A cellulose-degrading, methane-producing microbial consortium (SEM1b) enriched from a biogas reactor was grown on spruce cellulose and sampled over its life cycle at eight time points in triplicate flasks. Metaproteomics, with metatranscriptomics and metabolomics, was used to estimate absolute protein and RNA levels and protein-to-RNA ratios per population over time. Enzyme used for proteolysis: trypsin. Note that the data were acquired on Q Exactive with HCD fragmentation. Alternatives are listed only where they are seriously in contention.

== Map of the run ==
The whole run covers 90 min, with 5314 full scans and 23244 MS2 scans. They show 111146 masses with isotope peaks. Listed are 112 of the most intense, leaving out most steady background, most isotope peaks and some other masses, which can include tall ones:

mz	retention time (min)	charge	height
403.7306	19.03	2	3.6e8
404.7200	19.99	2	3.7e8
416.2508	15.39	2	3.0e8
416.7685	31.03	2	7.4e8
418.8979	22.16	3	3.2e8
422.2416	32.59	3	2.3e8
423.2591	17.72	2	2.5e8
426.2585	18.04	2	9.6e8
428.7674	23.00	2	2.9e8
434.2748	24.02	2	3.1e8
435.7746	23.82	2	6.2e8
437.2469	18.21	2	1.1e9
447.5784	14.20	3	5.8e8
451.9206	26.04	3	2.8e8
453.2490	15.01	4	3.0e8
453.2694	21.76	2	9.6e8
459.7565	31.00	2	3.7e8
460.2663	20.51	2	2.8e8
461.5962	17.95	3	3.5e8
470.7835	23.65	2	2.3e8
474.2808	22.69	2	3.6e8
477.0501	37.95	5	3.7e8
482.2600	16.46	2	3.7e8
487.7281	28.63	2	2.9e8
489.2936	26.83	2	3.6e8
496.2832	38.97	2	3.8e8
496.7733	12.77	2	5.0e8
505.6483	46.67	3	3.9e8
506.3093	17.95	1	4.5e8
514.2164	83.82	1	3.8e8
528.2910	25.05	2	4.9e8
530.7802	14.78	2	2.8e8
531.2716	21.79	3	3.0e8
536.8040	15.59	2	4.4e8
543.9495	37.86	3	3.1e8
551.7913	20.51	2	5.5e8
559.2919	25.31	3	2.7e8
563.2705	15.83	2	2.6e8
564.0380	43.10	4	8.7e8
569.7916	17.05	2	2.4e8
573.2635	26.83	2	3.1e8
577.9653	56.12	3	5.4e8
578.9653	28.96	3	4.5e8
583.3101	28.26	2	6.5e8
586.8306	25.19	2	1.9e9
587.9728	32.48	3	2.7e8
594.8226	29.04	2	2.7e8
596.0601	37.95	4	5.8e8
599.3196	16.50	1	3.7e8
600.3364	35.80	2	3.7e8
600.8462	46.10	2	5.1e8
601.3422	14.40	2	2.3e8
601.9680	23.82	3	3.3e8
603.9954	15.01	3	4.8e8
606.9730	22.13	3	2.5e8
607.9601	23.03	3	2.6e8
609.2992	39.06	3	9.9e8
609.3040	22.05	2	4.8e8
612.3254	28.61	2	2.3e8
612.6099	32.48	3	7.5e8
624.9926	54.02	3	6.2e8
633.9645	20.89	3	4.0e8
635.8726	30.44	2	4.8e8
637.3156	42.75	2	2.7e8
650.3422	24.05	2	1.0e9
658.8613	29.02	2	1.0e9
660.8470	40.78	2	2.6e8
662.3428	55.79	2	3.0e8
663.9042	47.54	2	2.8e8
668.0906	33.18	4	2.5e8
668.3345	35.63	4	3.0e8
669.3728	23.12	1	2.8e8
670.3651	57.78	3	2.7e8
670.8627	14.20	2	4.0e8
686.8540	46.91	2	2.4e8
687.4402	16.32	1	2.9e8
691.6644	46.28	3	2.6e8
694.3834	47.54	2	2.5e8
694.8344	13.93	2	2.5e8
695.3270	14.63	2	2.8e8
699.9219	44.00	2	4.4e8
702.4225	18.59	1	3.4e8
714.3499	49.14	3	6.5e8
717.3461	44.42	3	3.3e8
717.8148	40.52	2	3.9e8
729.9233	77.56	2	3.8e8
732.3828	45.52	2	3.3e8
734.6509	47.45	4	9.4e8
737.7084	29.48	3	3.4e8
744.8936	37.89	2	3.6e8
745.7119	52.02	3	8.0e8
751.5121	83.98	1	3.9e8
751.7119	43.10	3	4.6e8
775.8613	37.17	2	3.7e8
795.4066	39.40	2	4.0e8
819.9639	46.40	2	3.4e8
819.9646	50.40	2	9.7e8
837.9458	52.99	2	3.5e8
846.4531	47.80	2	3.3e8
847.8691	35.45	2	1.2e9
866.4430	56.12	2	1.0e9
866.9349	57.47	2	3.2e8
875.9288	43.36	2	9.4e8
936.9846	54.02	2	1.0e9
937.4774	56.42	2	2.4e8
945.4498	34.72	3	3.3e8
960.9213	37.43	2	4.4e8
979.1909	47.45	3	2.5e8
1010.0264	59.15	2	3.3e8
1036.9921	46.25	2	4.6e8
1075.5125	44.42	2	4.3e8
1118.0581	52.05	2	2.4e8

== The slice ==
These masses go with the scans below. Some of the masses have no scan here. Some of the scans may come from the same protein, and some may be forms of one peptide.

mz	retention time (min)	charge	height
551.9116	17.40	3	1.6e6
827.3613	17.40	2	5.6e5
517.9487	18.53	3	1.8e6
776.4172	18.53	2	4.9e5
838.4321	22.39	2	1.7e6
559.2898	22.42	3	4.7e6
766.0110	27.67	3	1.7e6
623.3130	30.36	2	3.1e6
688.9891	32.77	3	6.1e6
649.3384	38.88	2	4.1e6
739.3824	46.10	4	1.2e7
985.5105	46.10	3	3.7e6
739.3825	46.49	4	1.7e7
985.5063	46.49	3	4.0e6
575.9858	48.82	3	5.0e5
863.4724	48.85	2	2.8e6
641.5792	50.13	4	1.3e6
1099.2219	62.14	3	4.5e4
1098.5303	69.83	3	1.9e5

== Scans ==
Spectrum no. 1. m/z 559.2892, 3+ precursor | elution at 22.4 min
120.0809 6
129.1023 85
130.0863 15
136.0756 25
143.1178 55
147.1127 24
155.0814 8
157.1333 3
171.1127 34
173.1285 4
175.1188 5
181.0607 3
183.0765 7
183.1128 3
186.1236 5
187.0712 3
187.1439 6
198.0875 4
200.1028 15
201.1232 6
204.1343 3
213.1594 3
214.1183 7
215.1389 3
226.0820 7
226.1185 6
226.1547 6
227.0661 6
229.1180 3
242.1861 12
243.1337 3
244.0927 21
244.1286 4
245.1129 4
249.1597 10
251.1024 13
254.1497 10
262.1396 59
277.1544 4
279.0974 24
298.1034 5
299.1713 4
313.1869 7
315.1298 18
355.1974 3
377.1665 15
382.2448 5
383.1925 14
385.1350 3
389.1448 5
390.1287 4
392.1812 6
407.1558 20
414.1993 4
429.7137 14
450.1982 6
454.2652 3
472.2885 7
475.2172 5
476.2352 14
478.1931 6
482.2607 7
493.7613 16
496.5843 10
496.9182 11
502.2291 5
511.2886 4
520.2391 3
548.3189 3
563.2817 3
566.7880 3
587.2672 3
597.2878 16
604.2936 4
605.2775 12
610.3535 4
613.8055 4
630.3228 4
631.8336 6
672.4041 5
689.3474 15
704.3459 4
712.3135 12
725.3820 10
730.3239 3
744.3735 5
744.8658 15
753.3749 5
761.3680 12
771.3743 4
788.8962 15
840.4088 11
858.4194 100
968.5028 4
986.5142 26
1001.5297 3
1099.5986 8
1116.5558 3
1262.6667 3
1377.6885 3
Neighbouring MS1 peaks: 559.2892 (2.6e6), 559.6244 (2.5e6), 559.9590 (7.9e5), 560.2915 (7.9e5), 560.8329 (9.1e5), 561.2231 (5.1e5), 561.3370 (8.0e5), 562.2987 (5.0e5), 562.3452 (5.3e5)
Putative peptide: VAQDYIKPGVEVDDK, 99%
Matched peaks: y1 = 147.1127; y2 = 262.1396; y3 = 377.1665; y4 = 476.2352; y5 = 605.2775; y6 = 704.3459; y7 = 761.3680; y8 = 858.4194; y8^2 = 429.7137; y9 = 986.5142; y9^2 = 493.7613; y10 = 1099.5986; y11 = 1262.6667; y11^2 = 631.8336; y12 = 1377.6885; y12^2 = 689.3474; y13^2 = 753.3749; y14^2 = 788.8962; b2 = 171.1127; b3 = 299.1713; b4 = 414.1993; y1-18 = 129.1023; y1-17 = 130.0863; y2-18 = 244.1286; y2-17 = 245.1129; y5-18 = 587.2672; y8-18 = 840.4088; y9-18 = 968.5028; y13-18^2 = 744.3735; y13-17^2 = 744.8658; a2 = 143.1178; internal PG = 155.0814; internal AQ = 200.1028; internal VE-28 = 201.1232; internal KP = 226.1547; internal VE = 229.1180; internal IK = 242.1861; internal QD = 244.0927; internal YI-28 = 249.1597; internal DY-28 = 251.1024; internal PGV = 254.1497; internal YI = 277.1544; internal DY = 279.0974; internal AQD = 315.1298; internal KPGV = 382.2448; internal PGVE = 383.1925; internal DYI = 392.1812; internal QDY = 407.1558; internal AQDY = 478.1931; internal PGVEV = 482.2607; internal QDYI = 520.2391; internal PGVEVD = 597.2878; imm Y = 136.0756

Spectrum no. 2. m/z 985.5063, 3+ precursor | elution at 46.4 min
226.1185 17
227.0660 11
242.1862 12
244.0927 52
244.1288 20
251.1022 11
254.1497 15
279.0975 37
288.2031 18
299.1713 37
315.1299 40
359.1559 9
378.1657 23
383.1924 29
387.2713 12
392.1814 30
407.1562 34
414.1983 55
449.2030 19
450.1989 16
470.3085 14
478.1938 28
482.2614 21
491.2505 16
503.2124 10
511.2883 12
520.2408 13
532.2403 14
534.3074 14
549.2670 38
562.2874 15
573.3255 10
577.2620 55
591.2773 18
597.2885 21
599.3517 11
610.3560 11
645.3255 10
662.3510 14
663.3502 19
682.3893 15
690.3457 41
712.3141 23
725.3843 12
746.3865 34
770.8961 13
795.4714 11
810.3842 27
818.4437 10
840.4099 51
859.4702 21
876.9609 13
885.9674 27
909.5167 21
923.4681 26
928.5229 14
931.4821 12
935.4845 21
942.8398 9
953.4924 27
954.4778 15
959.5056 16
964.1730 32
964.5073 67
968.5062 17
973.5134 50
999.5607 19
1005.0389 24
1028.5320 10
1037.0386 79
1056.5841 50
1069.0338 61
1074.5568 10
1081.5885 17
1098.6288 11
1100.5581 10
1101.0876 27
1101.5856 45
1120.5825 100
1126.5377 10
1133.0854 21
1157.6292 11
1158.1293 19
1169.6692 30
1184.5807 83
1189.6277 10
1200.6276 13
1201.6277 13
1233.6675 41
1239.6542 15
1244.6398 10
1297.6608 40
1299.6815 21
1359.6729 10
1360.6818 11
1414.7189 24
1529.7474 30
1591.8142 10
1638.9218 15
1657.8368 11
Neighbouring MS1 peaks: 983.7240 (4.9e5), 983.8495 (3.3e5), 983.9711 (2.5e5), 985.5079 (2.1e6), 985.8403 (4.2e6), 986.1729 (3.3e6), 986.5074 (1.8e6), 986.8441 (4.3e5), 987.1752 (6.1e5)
Relative to scan 1, the neutral mass is about 1278.65 Da heavier. Recurring here: that scan's b3 and b4. Moved by the same mass, divided by the ion's charge: scan 1's y8^2 to 1069.0338 (y18^2 here), y9^2 to 1133.0854 (y19^2 here).
Putative peptide: VAQDYIKPGVEVDDKIFNLM[Oxidation]EM[Oxidation]VIR, 99%
Matched peaks: y2 = 288.2031; y3 = 387.2713; y4 = 534.3074; y5 = 663.3502; y6 = 810.3842; y7 = 923.4681; y9 = 1184.5807; y10 = 1297.6608; y12^2 = 770.8961; y18^2 = 1069.0338; y19^2 = 1133.0854; y20^2 = 1189.6277; b3 = 299.1713; b4 = 414.1983; b5 = 577.2620; b6 = 690.3457; b7 = 818.4437; b11 = 1200.6276; b13 = 1414.7189; b14 = 1529.7474; b15 = 1657.8368; b16^2 = 885.9674; b17^2 = 959.5056; y4-64 = 470.3085; y5-64 = 599.3517; y6-64 = 746.3865; y7-64 = 859.4702; y8-64 = 973.5134; y9-64 = 1120.5825; y10-64 = 1233.6675; y13-64 = 1591.8142; y18-64^2 = 1037.0386; y19-64^2 = 1101.0876; y20-64^2 = 1157.6292; b16-18^2 = 876.9609; a5 = 549.2670; a6 = 662.3510; parent-64^3 = 964.1730; internal PGV = 254.1497; internal AQD = 315.1299; internal DDK = 359.1559; internal PGVE = 383.1924; internal DYI = 392.1814; internal QDY = 407.1562; internal AQDY = 478.1938; internal PGVEV = 482.2614; internal QDYI = 520.2408; internal PGVEVD = 597.2885; parent-64^3 13C = 964.5073; y19-64^2 13C = 1101.5856; y20-64^2 13C = 1158.1293; b11 13C = 1201.6277

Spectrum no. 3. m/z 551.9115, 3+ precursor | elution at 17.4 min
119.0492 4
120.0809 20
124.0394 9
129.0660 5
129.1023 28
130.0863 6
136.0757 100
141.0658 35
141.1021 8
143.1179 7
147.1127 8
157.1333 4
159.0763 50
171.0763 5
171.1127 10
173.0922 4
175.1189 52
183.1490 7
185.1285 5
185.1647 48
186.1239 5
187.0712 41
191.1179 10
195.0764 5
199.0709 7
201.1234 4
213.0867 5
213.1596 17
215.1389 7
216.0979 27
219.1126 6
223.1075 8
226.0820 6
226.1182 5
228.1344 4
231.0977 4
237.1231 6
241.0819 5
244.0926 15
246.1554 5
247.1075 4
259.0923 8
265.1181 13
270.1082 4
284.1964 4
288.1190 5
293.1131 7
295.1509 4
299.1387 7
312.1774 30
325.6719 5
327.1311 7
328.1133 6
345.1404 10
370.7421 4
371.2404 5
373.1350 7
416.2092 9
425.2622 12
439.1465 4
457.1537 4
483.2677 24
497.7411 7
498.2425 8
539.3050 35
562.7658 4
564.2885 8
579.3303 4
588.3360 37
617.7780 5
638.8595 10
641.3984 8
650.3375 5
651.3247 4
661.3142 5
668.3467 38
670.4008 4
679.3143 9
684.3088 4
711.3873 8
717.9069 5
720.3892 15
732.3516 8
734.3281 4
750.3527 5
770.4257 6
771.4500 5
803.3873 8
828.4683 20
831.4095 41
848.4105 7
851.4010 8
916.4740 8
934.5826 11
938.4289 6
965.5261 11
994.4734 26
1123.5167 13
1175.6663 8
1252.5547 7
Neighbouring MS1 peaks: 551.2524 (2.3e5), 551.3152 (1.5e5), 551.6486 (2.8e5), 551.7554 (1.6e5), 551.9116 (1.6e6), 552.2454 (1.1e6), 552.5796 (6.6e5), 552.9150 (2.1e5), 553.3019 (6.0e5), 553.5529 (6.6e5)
Putative peptide: GETNEEYYENIHR, 99%
Matched peaks: y1 = 175.1189; y2 = 312.1774; y3 = 425.2622; y4 = 539.3050; y5 = 668.3467; y6 = 831.4095; y6^2 = 416.2092; y7 = 994.4734; y7^2 = 497.7411; y8 = 1123.5167; y9 = 1252.5547; y11^2 = 734.3281; b2 = 187.0712; b3 = 288.1190; y2-17 = 295.1509; y5-18 = 650.3375; y5-17 = 651.3247; y5-18^2 = 325.6719; y9-18^2 = 617.7780; b3-18 = 270.1082; a2 = 159.0763; internal ET-18 = 213.0867; internal TN = 216.0979; internal NE-18 = 226.0820; internal NI = 228.1344; internal ET = 231.0977; internal EE-18 = 241.0819; internal NE = 244.0926; internal EE = 259.0923; internal EY-28 = 265.1181; internal EY = 293.1131; internal YY-28 = 299.1387; internal YY = 327.1311; internal ETN = 345.1404; internal NEE = 373.1350; imm Y = 136.0757; y7^2 13C = 498.2425

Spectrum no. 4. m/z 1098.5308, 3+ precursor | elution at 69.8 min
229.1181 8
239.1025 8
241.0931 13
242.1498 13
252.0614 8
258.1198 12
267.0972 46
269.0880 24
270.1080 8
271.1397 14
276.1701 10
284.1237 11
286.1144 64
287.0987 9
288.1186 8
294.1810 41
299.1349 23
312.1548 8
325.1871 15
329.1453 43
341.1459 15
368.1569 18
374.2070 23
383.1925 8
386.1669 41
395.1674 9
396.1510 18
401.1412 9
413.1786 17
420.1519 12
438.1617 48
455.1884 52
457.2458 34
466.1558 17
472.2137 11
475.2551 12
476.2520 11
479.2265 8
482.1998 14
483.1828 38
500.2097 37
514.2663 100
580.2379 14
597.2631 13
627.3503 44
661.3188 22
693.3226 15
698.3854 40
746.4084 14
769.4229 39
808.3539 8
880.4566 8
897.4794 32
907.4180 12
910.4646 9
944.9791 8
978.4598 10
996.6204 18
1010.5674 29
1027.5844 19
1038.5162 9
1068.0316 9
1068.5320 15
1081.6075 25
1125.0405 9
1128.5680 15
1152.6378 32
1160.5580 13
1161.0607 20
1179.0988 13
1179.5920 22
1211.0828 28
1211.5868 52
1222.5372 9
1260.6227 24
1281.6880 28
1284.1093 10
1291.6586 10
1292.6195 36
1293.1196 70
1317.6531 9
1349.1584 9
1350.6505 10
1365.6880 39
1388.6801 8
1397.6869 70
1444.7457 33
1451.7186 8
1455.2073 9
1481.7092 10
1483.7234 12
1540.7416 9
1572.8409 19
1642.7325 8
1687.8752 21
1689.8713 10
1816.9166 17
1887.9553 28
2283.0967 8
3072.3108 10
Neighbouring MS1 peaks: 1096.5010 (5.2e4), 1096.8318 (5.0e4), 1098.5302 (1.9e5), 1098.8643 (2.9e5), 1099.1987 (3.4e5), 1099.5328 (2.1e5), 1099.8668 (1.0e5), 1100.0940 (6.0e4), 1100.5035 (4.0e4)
Putative peptide: DVNGNPIYTADM[Oxidation]VAEDKYEAALQAAIGYFK, 99%
Matched peaks: y2 = 294.1810; y3 = 457.2458; y4 = 514.2663; y5 = 627.3503; y6 = 698.3854; y7 = 769.4229; y8 = 897.4794; y9 = 1010.5674; y10 = 1081.6075; y11 = 1152.6378; y12 = 1281.6880; y13 = 1444.7457; y14 = 1572.8409; y15 = 1687.8752; y16 = 1816.9166; y17 = 1887.9553; y20^2 = 1125.0405; y21^2 = 1160.5580; y22^2 = 1211.0828; y23^2 = 1292.6195; y24^2 = 1349.1584; y25^2 = 1397.6869; b3 = 329.1453; b4 = 386.1669; b5 = 500.2097; b6 = 597.2631; y2-18 = 276.1701; y8-17 = 880.4566; y21-64^2 = 1128.5680; y23-64^2 = 1260.6227; y23-17^2 = 1284.1093; y25-64^2 = 1365.6880; y25-18^2 = 1388.6801; b4-18 = 368.1569; b5-18 = 482.1998; b5-17 = 483.1828; b6-17 = 580.2379; b7-17 = 693.3226; a5 = 472.2137; internal LQ = 242.1498; internal TAD-18 = 270.1080; internal VNG = 271.1397; internal NGN = 286.1144; internal TAD = 288.1186; internal NPI = 325.1871; internal PIY = 374.2070; internal PIYT = 475.2551; internal PIYTAD = 661.3188; y21^2 13C = 1161.0607; y22^2 13C = 1211.5868; y23^2 13C = 1293.1196

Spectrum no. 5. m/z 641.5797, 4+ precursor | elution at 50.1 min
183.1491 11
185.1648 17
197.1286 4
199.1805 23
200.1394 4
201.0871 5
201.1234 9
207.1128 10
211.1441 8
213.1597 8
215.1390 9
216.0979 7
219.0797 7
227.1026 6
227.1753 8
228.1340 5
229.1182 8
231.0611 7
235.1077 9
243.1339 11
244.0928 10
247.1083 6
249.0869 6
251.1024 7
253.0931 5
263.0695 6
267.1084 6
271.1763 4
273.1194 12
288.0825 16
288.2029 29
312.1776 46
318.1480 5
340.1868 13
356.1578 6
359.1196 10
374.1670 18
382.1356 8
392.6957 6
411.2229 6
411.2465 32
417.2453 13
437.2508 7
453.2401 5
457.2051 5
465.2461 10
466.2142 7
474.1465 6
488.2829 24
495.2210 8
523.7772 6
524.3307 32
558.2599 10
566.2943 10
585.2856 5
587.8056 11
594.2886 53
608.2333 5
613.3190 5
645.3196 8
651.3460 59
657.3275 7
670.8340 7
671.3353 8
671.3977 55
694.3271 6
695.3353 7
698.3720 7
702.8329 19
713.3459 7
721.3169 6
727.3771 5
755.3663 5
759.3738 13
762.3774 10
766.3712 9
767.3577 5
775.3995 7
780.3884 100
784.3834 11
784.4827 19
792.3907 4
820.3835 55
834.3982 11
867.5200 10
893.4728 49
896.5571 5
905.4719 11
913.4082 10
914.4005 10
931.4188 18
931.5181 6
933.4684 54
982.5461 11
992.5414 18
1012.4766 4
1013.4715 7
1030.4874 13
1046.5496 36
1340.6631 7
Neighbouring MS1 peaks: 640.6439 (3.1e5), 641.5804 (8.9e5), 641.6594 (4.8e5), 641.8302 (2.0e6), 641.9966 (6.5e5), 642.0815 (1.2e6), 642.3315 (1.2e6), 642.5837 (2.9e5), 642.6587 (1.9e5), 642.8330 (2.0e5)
Putative peptide: VLDHEPEILIDDGADM[Oxidation]IFLVHR, 99%
Matched peaks: y2 = 312.1776; y3 = 411.2465; y4 = 524.3307; y5 = 671.3977; y6 = 784.4827; y7 = 931.5181; y10^2 = 587.8056; y11^2 = 645.3196; y12^2 = 702.8329; y20^3 = 784.3834; b2 = 213.1597; b4 = 465.2461; b5 = 594.2886; b7 = 820.3835; b8 = 933.4684; b9 = 1046.5496; b9^2 = 523.7772; b14^2 = 759.3738; y7-64 = 867.5200; y8-64 = 982.5461; y11-64^2 = 613.3190; y12-64 = 1340.6631; y12-64^2 = 670.8340; a2 = 185.1648; a4 = 437.2508; a5 = 566.2943; a7 = 792.3907; a8 = 905.4719; internal DGA = 244.0928; internal DDG = 288.0825; internal PEI = 340.1868; internal DDGA = 359.1196; internal DHE = 382.1356; internal LDHE = 495.2210; y12-64^2 13C = 671.3353

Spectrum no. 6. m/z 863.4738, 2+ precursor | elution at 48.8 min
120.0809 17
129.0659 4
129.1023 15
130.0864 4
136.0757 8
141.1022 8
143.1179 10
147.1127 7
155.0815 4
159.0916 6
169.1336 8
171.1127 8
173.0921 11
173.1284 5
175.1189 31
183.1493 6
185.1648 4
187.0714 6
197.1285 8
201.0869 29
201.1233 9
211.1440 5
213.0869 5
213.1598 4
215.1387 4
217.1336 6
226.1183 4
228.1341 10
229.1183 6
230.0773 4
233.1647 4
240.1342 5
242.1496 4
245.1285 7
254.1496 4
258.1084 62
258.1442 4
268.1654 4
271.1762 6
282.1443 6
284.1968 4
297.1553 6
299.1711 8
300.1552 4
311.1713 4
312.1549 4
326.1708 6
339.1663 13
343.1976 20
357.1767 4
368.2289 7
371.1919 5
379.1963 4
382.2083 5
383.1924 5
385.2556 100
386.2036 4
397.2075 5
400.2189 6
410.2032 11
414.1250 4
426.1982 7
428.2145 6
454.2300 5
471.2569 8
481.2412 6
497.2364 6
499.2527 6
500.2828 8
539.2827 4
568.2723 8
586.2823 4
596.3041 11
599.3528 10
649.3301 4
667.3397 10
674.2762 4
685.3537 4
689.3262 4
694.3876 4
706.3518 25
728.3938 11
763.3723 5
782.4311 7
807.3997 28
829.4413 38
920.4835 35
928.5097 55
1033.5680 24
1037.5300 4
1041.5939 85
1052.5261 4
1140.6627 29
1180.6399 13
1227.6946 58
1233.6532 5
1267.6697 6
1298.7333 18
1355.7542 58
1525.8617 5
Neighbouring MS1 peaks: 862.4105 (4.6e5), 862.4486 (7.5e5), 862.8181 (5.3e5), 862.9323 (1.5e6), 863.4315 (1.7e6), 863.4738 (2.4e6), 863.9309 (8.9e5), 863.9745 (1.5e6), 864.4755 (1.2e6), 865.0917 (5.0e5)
Putative peptide: AEGLGASVIVTEVDPIR, 99%
Matched peaks: y1 = 175.1189; y3 = 385.2556; y4 = 500.2828; y5 = 599.3528; y6 = 728.3938; y7 = 829.4413; y8 = 928.5097; y9 = 1041.5939; y10 = 1140.6627; y11 = 1227.6946; y12 = 1298.7333; y13 = 1355.7542; y15 = 1525.8617; b2 = 201.0869; b3 = 258.1084; b4 = 371.1919; b5 = 428.2145; b6 = 499.2527; b7 = 586.2823; b8 = 685.3537; y2-17 = 271.1762; y3-17 = 368.2289; b5-18 = 410.2032; b6-18 = 481.2412; b7-18 = 568.2723; b8-18 = 667.3397; a2 = 173.0921; a4 = 343.1976; a5 = 400.2189; a6 = 471.2569; internal GA = 129.0659; internal GL-28 = 143.1179; internal GL = 171.1127; internal VT-28 = 173.1284; internal PI-28 = 183.1493; internal VI-28 = 185.1648; internal EG = 187.0714; internal VT = 201.1233; internal PI = 211.1440; internal DP = 213.0869; internal VI = 213.1598; internal GLG = 228.1341; internal EV = 229.1183; internal ASV-18 = 240.1342; internal LGA = 242.1496; internal ASV = 258.1442; internal EGL-18 = 282.1443; internal GLGA = 299.1711; internal EGL = 300.1552; internal VDP = 312.1549; internal DPI = 326.1708; internal EGLG = 357.1767

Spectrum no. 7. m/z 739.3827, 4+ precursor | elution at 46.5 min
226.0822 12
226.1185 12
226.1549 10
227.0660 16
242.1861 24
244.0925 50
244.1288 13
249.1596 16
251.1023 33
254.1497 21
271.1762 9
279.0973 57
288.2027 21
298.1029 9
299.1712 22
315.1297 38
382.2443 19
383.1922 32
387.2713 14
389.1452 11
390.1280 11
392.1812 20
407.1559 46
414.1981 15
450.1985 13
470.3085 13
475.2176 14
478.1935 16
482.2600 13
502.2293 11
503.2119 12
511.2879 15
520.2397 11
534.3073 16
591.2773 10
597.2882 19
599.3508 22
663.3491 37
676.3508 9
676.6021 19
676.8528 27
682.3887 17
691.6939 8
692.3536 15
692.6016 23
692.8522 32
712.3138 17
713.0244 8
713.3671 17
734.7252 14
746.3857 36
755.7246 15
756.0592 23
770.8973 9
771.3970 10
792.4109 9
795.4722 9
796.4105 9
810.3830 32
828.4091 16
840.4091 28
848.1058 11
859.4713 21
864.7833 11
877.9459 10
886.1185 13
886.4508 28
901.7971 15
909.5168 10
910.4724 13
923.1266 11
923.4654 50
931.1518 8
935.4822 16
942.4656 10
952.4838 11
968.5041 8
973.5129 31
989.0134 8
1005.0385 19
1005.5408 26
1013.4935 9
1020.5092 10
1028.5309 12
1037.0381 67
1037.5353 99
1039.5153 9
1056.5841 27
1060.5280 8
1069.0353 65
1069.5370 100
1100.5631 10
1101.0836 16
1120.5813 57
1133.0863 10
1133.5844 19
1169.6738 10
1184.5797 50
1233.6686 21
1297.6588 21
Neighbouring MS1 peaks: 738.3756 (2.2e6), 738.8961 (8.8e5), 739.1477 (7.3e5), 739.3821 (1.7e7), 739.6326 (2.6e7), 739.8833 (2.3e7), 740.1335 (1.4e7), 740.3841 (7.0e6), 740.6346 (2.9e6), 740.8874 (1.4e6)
The same neutral mass as scan 2, in a different charge state and at about the same time. Shared peaks include that scan's y5, y6, y7, y9, y10, y12^2, y18^2 and y19^2.
Putative peptide: VAQDYIKPGVEVDDKIFNLM[Oxidation]EM[Oxidation]VIR, 99%
Matched peaks: y2 = 288.2027; y3 = 387.2713; y4 = 534.3073; y5 = 663.3491; y6 = 810.3830; y7 = 923.4654; y9 = 1184.5797; y10 = 1297.6588; y12^2 = 770.8973; y13^2 = 828.4091; y14^2 = 877.9459; y15^2 = 942.4656; y17^2 = 1020.5092; y18^2 = 1069.0353; y18^3 = 713.0244; y19^2 = 1133.0863; y19^3 = 755.7246; y22^3 = 886.1185; y24^3 = 952.4838; b3 = 299.1712; b4 = 414.1981; y4-64 = 470.3085; y5-64 = 599.3508; y6-64 = 746.3857; y7-64 = 859.4713; y8-64 = 973.5129; y9-64 = 1120.5813; y10-64 = 1233.6686; y13-64^2 = 796.4105; y15-64^2 = 910.4724; y18-64^2 = 1037.0381; y18-17^2 = 1060.5280; y19-64^2 = 1101.0836; a3 = 271.1762; internal PGV = 254.1497; internal AQD = 315.1297; internal KPGV = 382.2443; internal PGVE = 383.1922; internal DYI = 392.1812; internal QDY = 407.1559; internal AQDY = 478.1935; internal PGVEV = 482.2600; internal QDYI = 520.2397; internal PGVEVD = 597.2882; y19^3 13C = 756.0592; y12^2 13C = 771.3970; y22^3 13C = 886.4508; y18-64^2 13C = 1037.5353; y18^2 13C = 1069.5370; y19^2 13C = 1133.5844

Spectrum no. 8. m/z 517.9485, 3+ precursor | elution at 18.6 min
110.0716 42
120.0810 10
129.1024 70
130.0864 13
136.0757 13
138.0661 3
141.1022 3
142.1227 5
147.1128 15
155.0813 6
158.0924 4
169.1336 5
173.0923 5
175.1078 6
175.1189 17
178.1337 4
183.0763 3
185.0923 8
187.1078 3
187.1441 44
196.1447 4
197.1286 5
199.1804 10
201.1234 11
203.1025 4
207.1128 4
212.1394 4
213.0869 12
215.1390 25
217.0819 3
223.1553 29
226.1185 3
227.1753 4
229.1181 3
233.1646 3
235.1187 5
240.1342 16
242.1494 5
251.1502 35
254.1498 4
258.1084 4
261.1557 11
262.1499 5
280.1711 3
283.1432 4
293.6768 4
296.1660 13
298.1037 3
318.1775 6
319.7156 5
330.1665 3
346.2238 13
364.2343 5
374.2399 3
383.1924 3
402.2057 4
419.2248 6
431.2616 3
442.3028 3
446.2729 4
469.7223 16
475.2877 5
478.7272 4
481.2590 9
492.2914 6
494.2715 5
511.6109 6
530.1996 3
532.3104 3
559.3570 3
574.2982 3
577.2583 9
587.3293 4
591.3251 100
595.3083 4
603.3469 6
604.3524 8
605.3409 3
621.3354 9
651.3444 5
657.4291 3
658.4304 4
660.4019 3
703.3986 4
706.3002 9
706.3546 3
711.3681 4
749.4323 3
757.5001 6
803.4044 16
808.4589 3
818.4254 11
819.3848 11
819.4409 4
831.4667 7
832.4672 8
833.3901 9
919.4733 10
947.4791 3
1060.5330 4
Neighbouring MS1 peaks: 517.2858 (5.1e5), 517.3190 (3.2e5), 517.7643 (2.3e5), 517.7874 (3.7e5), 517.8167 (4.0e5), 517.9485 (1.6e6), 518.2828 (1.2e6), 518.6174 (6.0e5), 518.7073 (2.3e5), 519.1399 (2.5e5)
Putative peptide: HLLQEKPDPGVYR, 99%
Matched peaks: y1 = 175.1189; y4 = 494.2715; y5 = 591.3251; y5^2 = 296.1660; y6 = 706.3546; y7 = 803.4044; y7^2 = 402.2057; y9 = 1060.5330; y11^2 = 651.3444; b2 = 251.1502; b3 = 364.2343; b4 = 492.2914; b5 = 621.3354; b6 = 749.4323; b8^2 = 481.2590; y1-17 = 158.0924; y5-17 = 574.2982; b3-18 = 346.2238; a2 = 223.1553; internal PGV = 254.1498; imm H = 110.0716; imm Y = 136.0757

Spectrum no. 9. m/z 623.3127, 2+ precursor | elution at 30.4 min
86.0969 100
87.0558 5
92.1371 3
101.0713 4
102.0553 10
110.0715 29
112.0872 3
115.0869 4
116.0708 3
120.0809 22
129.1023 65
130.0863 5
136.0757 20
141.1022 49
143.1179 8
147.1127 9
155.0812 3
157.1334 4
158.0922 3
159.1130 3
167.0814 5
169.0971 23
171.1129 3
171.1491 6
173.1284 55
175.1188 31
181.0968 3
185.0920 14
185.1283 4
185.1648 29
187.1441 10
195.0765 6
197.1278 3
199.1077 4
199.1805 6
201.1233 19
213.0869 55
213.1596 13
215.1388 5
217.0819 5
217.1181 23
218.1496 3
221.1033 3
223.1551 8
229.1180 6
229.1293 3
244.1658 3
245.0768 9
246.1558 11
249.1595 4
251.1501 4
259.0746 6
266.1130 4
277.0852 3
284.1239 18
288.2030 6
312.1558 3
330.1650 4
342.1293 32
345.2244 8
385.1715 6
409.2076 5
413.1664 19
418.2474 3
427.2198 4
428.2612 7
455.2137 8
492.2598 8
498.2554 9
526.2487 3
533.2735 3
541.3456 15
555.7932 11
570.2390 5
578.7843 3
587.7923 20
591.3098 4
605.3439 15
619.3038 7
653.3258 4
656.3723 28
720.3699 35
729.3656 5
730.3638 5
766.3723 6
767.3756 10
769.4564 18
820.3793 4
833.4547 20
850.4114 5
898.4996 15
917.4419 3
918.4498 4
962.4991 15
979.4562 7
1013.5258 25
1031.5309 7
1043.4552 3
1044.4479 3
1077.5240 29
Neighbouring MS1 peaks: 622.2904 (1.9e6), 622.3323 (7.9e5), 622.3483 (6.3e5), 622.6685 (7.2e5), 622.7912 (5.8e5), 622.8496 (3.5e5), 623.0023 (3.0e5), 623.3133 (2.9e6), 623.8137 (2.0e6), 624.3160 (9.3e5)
Putative peptide: APDEIDLM[Oxidation]VAR, 99%
Matched peaks: y1 = 175.1188; y2 = 246.1558; y3 = 345.2244; y4 = 492.2598; y5 = 605.3439; y6 = 720.3699; y7 = 833.4547; y8 = 962.4991; y9 = 1077.5240; y10^2 = 587.7923; b2 = 169.0971; b3 = 284.1239; b4 = 413.1664; b5 = 526.2487; y1-17 = 158.0922; y2-17 = 229.1293; y4-64 = 428.2612; y5-64 = 541.3456; y6-64 = 656.3723; y7-64 = 769.4564; y8-64 = 898.4996; y9-64 = 1013.5258; y10-64^2 = 555.7932; y10-18^2 = 578.7843; b3-18 = 266.1130; a2 = 141.1022; a4 = 385.1715; a5 = 498.2554; parent-64^2 = 591.3098; internal PDE = 342.1293; internal PDEI = 455.2137; internal PDEID = 570.2390; imm L/I = 86.0969; imm E = 102.0553; imm R-17 = 112.0872

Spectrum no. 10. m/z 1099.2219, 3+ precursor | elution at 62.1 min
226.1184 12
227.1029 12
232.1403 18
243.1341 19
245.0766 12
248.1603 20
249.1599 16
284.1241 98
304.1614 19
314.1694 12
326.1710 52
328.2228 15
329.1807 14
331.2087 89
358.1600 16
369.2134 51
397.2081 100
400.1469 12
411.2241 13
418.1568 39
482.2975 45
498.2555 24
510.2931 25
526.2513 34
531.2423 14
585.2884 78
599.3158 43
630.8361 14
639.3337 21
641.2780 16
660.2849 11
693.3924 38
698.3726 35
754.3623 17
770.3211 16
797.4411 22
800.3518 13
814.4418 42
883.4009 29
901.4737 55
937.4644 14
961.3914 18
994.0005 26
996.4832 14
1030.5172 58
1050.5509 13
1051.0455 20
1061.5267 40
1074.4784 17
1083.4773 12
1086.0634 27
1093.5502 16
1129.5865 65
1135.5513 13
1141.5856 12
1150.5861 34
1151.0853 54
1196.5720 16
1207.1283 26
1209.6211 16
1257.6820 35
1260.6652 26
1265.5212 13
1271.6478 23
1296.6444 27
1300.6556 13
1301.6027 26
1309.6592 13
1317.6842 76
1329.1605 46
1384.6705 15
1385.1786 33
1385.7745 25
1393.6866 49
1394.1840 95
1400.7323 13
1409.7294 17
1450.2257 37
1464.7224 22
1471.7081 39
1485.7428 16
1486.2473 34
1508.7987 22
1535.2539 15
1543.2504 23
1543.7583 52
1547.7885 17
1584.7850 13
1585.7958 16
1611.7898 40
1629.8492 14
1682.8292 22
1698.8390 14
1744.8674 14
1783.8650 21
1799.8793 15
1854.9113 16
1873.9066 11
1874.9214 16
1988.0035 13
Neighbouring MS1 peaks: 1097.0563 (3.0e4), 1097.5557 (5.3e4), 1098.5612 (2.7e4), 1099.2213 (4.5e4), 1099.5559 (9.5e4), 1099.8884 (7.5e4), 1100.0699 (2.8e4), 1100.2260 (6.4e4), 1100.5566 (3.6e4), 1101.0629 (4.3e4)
Putative peptide: unknown

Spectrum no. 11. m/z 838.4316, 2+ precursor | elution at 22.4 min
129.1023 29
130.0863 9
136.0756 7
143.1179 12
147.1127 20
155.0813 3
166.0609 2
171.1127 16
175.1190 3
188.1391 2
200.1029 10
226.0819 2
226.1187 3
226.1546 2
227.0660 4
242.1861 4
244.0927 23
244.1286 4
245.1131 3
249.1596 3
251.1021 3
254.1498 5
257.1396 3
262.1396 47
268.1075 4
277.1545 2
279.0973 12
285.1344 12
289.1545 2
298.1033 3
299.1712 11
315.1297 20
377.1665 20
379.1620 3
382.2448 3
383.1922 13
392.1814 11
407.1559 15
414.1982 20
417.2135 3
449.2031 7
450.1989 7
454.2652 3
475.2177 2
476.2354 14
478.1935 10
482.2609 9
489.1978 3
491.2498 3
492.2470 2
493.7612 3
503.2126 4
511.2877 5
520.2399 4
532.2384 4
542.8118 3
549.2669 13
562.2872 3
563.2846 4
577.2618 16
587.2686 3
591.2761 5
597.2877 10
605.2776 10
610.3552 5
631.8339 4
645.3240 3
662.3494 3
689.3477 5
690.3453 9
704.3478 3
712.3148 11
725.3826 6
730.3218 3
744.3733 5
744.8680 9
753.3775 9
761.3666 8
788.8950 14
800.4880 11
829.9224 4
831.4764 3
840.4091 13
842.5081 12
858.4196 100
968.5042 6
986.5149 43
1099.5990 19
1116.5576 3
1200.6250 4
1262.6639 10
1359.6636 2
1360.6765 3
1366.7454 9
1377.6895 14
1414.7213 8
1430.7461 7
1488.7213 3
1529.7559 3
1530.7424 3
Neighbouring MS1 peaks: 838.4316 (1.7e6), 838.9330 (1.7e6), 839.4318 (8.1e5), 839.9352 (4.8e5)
Same neutral mass as scan 1, at another charge and at about the same time. Recurring here: scan 1's y9^2, y10, y11, y11^2, y12, y12^2, y13^2 and y14^2.
Putative peptide: VAQDYIKPGVEVDDK, 99%
Matched peaks: y1 = 147.1127; y2 = 262.1396; y3 = 377.1665; y4 = 476.2354; y5 = 605.2776; y6 = 704.3478; y7 = 761.3666; y8 = 858.4196; y9 = 986.5149; y9^2 = 493.7612; y10 = 1099.5990; y11 = 1262.6639; y11^2 = 631.8339; y12 = 1377.6895; y12^2 = 689.3477; y13^2 = 753.3775; y14^2 = 788.8950; b2 = 171.1127; b3 = 299.1712; b4 = 414.1982; b5 = 577.2618; b6 = 690.3453; b11 = 1200.6250; b13 = 1414.7213; b14 = 1529.7559; y1-18 = 129.1023; y1-17 = 130.0863; y2-18 = 244.1286; y2-17 = 245.1131; y5-18 = 587.2686; y8-18 = 840.4091; y9-18 = 968.5042; y13-17 = 1488.7213; y13-18^2 = 744.3733; y13-17^2 = 744.8680; a2 = 143.1179; a5 = 549.2669; a6 = 662.3494; parent-17^2 = 829.9224; internal PG = 155.0813; internal AQ = 200.1029; internal KP = 226.1546; internal IK = 242.1861; internal QD = 244.0927; internal YI-28 = 249.1596; internal DY-28 = 251.1021; internal PGV = 254.1498; internal YI = 277.1545; internal DY = 279.0973; internal AQD = 315.1297; internal KPGV = 382.2448; internal PGVE = 383.1922; internal DYI = 392.1814; internal QDY = 407.1559; internal AQDY = 478.1935; internal PGVEV = 482.2609; internal QDYI = 520.2399; internal PGVEVD = 597.2877; imm Y = 136.0756

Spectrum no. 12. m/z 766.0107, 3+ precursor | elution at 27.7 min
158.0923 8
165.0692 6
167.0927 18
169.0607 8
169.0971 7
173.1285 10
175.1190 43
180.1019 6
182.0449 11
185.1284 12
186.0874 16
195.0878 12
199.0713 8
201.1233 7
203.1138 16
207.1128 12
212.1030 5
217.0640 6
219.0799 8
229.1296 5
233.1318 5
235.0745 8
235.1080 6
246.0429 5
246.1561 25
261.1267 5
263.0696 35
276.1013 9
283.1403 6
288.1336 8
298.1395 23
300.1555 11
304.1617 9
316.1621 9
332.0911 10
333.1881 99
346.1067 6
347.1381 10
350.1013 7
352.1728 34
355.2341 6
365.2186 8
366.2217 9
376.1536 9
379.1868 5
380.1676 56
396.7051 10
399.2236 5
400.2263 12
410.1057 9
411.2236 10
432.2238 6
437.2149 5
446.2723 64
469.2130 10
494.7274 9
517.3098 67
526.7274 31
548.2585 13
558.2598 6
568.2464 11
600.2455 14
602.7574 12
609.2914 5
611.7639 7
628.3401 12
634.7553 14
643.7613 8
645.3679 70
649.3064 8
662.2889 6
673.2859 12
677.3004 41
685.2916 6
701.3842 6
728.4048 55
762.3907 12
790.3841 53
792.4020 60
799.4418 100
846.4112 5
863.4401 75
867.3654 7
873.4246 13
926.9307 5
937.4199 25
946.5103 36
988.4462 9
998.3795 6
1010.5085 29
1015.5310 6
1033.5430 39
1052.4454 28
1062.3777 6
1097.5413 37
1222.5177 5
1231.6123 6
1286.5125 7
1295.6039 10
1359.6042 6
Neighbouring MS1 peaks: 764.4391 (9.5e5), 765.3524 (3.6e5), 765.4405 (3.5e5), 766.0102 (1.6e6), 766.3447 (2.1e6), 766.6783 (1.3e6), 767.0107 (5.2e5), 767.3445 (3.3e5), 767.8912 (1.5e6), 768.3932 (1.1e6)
Putative peptide: GQGHPAEIM[Dioxidation]DMSFAM[Oxidation]QALSAR, 55%; or GQGHPAEIMDM[Dioxidation]SFAM[Oxidation]QALSAR, 30%
These differ only in where the modification sits.
Matched peaks under the best match: y1 = 175.1190; y2 = 246.1561; y3 = 333.1881; y4 = 446.2723; y5 = 517.3098; y6 = 645.3679; y7 = 792.4020; y7^2 = 396.7051; y8 = 863.4401; y8^2 = 432.2238; y9 = 1010.5085; y10 = 1097.5413; b2 = 186.0874; b4 = 380.1676; b6 = 548.2585; b7 = 677.3004; b8 = 790.3841; b11^2 = 600.2455; b12 = 1286.5125; b12^2 = 643.7613; y2-17 = 229.1296; y3-17 = 316.1621; y6-17 = 628.3401; y7-64 = 728.4048; y8-64 = 799.4418; y8-17 = 846.4112; y8-64^2 = 400.2263; y9-64 = 946.5103; y10-64 = 1033.5430; b2-17 = 169.0607; b12-18^2 = 634.7553; b20-18^2 = 1052.4454; a2 = 158.0923; a4 = 352.1728; a7 = 649.3064; a8 = 762.3907; internal GH-28 = 167.0927; internal PA = 169.0971; internal LS-28 = 173.1285; internal AL = 185.1284; internal GH = 195.0878; internal LS = 201.1233; internal SF-28 = 207.1128; internal MS = 219.0799; internal SF = 235.1080; internal M[Oxidation]Q = 276.1013; internal PAE = 298.1395; internal AM[Oxidation]Q = 347.1381; internal M[Dioxidation]DM = 410.1057; internal PAEI = 411.2236

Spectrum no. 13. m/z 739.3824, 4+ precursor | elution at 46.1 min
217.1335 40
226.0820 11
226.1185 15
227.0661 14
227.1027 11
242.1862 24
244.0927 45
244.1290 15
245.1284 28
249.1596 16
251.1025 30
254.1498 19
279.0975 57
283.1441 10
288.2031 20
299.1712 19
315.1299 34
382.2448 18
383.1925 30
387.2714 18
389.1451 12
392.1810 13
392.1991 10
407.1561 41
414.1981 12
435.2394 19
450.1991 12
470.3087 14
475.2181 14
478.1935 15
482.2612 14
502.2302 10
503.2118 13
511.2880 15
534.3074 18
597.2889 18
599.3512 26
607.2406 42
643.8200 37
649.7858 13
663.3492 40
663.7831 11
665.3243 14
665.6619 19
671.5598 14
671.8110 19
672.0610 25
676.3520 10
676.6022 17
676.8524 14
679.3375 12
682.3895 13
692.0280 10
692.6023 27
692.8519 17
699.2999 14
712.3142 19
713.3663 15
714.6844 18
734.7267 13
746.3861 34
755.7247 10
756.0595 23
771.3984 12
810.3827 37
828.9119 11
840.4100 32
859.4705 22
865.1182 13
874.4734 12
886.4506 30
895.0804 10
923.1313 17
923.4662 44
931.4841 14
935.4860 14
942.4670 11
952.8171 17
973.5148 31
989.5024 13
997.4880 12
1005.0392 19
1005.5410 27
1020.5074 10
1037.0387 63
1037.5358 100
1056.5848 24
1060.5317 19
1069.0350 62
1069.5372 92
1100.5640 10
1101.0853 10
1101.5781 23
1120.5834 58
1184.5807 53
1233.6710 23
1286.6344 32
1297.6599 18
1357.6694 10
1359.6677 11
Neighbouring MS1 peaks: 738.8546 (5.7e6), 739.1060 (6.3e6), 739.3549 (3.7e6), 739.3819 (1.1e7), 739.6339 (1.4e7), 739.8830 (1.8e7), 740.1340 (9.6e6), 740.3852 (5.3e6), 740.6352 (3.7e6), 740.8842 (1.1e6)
The same precursor as scan 7 and at about the same time. Recurring here: that scan's y6, y7, y9, y10, y15^2, y17^2, y18^2 and y19^3.
Putative peptide: VAQDYIKPGVEVDDKIFNLM[Oxidation]EM[Oxidation]VIR, 99%
Matched peaks: y2 = 288.2031; y3 = 387.2714; y4 = 534.3074; y5 = 663.3492; y6 = 810.3827; y7 = 923.4662; y9 = 1184.5807; y10 = 1297.6599; y15^2 = 942.4670; y17^2 = 1020.5074; y18^2 = 1069.0350; y19^3 = 755.7247; b3 = 299.1712; b4 = 414.1981; y4-64 = 470.3087; y5-64 = 599.3512; y6-64 = 746.3861; y7-64 = 859.4705; y8-64 = 973.5148; y9-64 = 1120.5834; y10-64 = 1233.6710; y18-64^2 = 1037.0387; y18-17^2 = 1060.5317; y19^3 13C = 756.0595; y18-64^2 13C = 1037.5358; y18^2 13C = 1069.5372

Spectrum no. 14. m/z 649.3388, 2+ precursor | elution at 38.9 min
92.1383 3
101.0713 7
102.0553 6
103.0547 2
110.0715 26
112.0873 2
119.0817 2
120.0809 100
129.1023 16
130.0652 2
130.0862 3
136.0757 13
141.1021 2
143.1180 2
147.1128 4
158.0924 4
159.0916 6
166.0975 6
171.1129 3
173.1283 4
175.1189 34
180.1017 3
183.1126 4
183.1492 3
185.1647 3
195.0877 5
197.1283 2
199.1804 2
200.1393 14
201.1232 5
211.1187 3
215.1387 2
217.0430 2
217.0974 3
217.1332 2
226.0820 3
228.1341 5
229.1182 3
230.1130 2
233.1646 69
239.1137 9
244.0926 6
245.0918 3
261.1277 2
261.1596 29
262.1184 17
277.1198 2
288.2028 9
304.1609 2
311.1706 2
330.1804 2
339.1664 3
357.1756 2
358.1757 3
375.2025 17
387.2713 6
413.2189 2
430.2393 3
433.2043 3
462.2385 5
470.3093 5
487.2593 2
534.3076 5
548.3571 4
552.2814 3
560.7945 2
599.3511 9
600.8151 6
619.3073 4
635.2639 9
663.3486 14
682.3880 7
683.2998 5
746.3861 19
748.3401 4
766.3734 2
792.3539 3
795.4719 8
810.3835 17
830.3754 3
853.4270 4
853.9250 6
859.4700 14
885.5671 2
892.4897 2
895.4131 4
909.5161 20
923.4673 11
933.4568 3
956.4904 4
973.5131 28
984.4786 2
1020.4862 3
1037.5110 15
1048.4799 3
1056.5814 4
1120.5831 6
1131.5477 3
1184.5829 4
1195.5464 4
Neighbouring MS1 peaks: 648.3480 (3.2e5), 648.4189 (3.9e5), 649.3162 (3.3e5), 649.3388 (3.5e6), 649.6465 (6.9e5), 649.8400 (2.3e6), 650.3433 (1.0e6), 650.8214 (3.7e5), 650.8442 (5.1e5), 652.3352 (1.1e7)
Against scan 2, this peptide measures about 1656.83 Da lighter. Recurring here: scan 2's y2, y3, y4, y5, y6, y7 and y9.
Putative peptide: IFNLM[Oxidation]EM[Oxidation]VIR, 99%
Matched peaks: y1 = 175.1189; y2 = 288.2028; y3 = 387.2713; y4 = 534.3076; y5 = 663.3486; y6 = 810.3835; y7 = 923.4673; y7^2 = 462.2385; y8 = 1037.5110; y9 = 1184.5829; b2 = 261.1596; b3 = 375.2025; y1-17 = 158.0924; y4-64 = 470.3093; y5-64 = 599.3511; y6-64 = 746.3861; y7-64 = 859.4700; y7-64^2 = 430.2393; y8-64 = 973.5131; y8-17 = 1020.4862; y9-64 = 1120.5831; b3-17 = 358.1757; a2 = 233.1646; internal NL-28 = 200.1393; internal NL = 228.1341; internal LM[Oxidation] = 261.1277; internal FN = 262.1184; imm E = 102.0553; imm R-17 = 112.0873; imm F = 120.0809

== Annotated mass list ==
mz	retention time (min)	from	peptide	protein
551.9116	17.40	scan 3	GETNEEYYENIHR	MTH_1636
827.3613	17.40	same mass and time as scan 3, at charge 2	GETNEEYYENIHR	MTH_1636
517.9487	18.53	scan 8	HLLQEKPDPGVYR	MTH_1636
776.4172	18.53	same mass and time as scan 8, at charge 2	HLLQEKPDPGVYR	MTH_1636
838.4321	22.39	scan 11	VAQDYIKPGVEVDDK	mvhA
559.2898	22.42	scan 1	VAQDYIKPGVEVDDK	mvhA
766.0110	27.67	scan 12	GQGHPAEIM[Dioxidation]DMSFAM[Oxidation]QALSAR (site uncertain)	MTH_1636
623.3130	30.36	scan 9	APDEIDLM[Oxidation]VAR	MTH_1636
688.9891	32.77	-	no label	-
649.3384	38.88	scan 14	IFNLM[Oxidation]EM[Oxidation]VIR	mvhA
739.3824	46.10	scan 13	VAQDYIKPGVEVDDKIFNLM[Oxidation]EM[Oxidation]VIR	mvhA
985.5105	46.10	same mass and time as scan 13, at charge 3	VAQDYIKPGVEVDDKIFNLM[Oxidation]EM[Oxidation]VIR	mvhA
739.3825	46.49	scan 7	VAQDYIKPGVEVDDKIFNLM[Oxidation]EM[Oxidation]VIR	mvhA
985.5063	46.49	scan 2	VAQDYIKPGVEVDDKIFNLM[Oxidation]EM[Oxidation]VIR	mvhA
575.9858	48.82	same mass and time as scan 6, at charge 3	AEGLGASVIVTEVDPIR	MTH_1636
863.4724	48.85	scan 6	AEGLGASVIVTEVDPIR	MTH_1636
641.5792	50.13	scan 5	VLDHEPEILIDDGADM[Oxidation]IFLVHR	MTH_1636
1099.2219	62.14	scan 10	no label	-
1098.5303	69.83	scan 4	DVNGNPIYTADM[Oxidation]VAEDKYEAALQAAIGYFK	Extracellular solute-binding protein family 5 (L7VMR9)

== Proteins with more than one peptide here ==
- Scans 1, 2, 7, 11, 13 and 14: 3 peptides of F420-non-reducing hydrogenase subunit A (mvhA, Q50783, Methanothermobacter thermautotrophicus). These scans cover residues 413-437 of its 472 residues.
- Scans 3, 5, 6, 8, 9 and 12: 6 peptides of S-inosyl-L-homocysteine hydrolase (MTH_1636, O27673, Methanothermobacter thermautotrophicus). These scans cover residues 100-134, 225-241 and 345-389 of its 417 residues.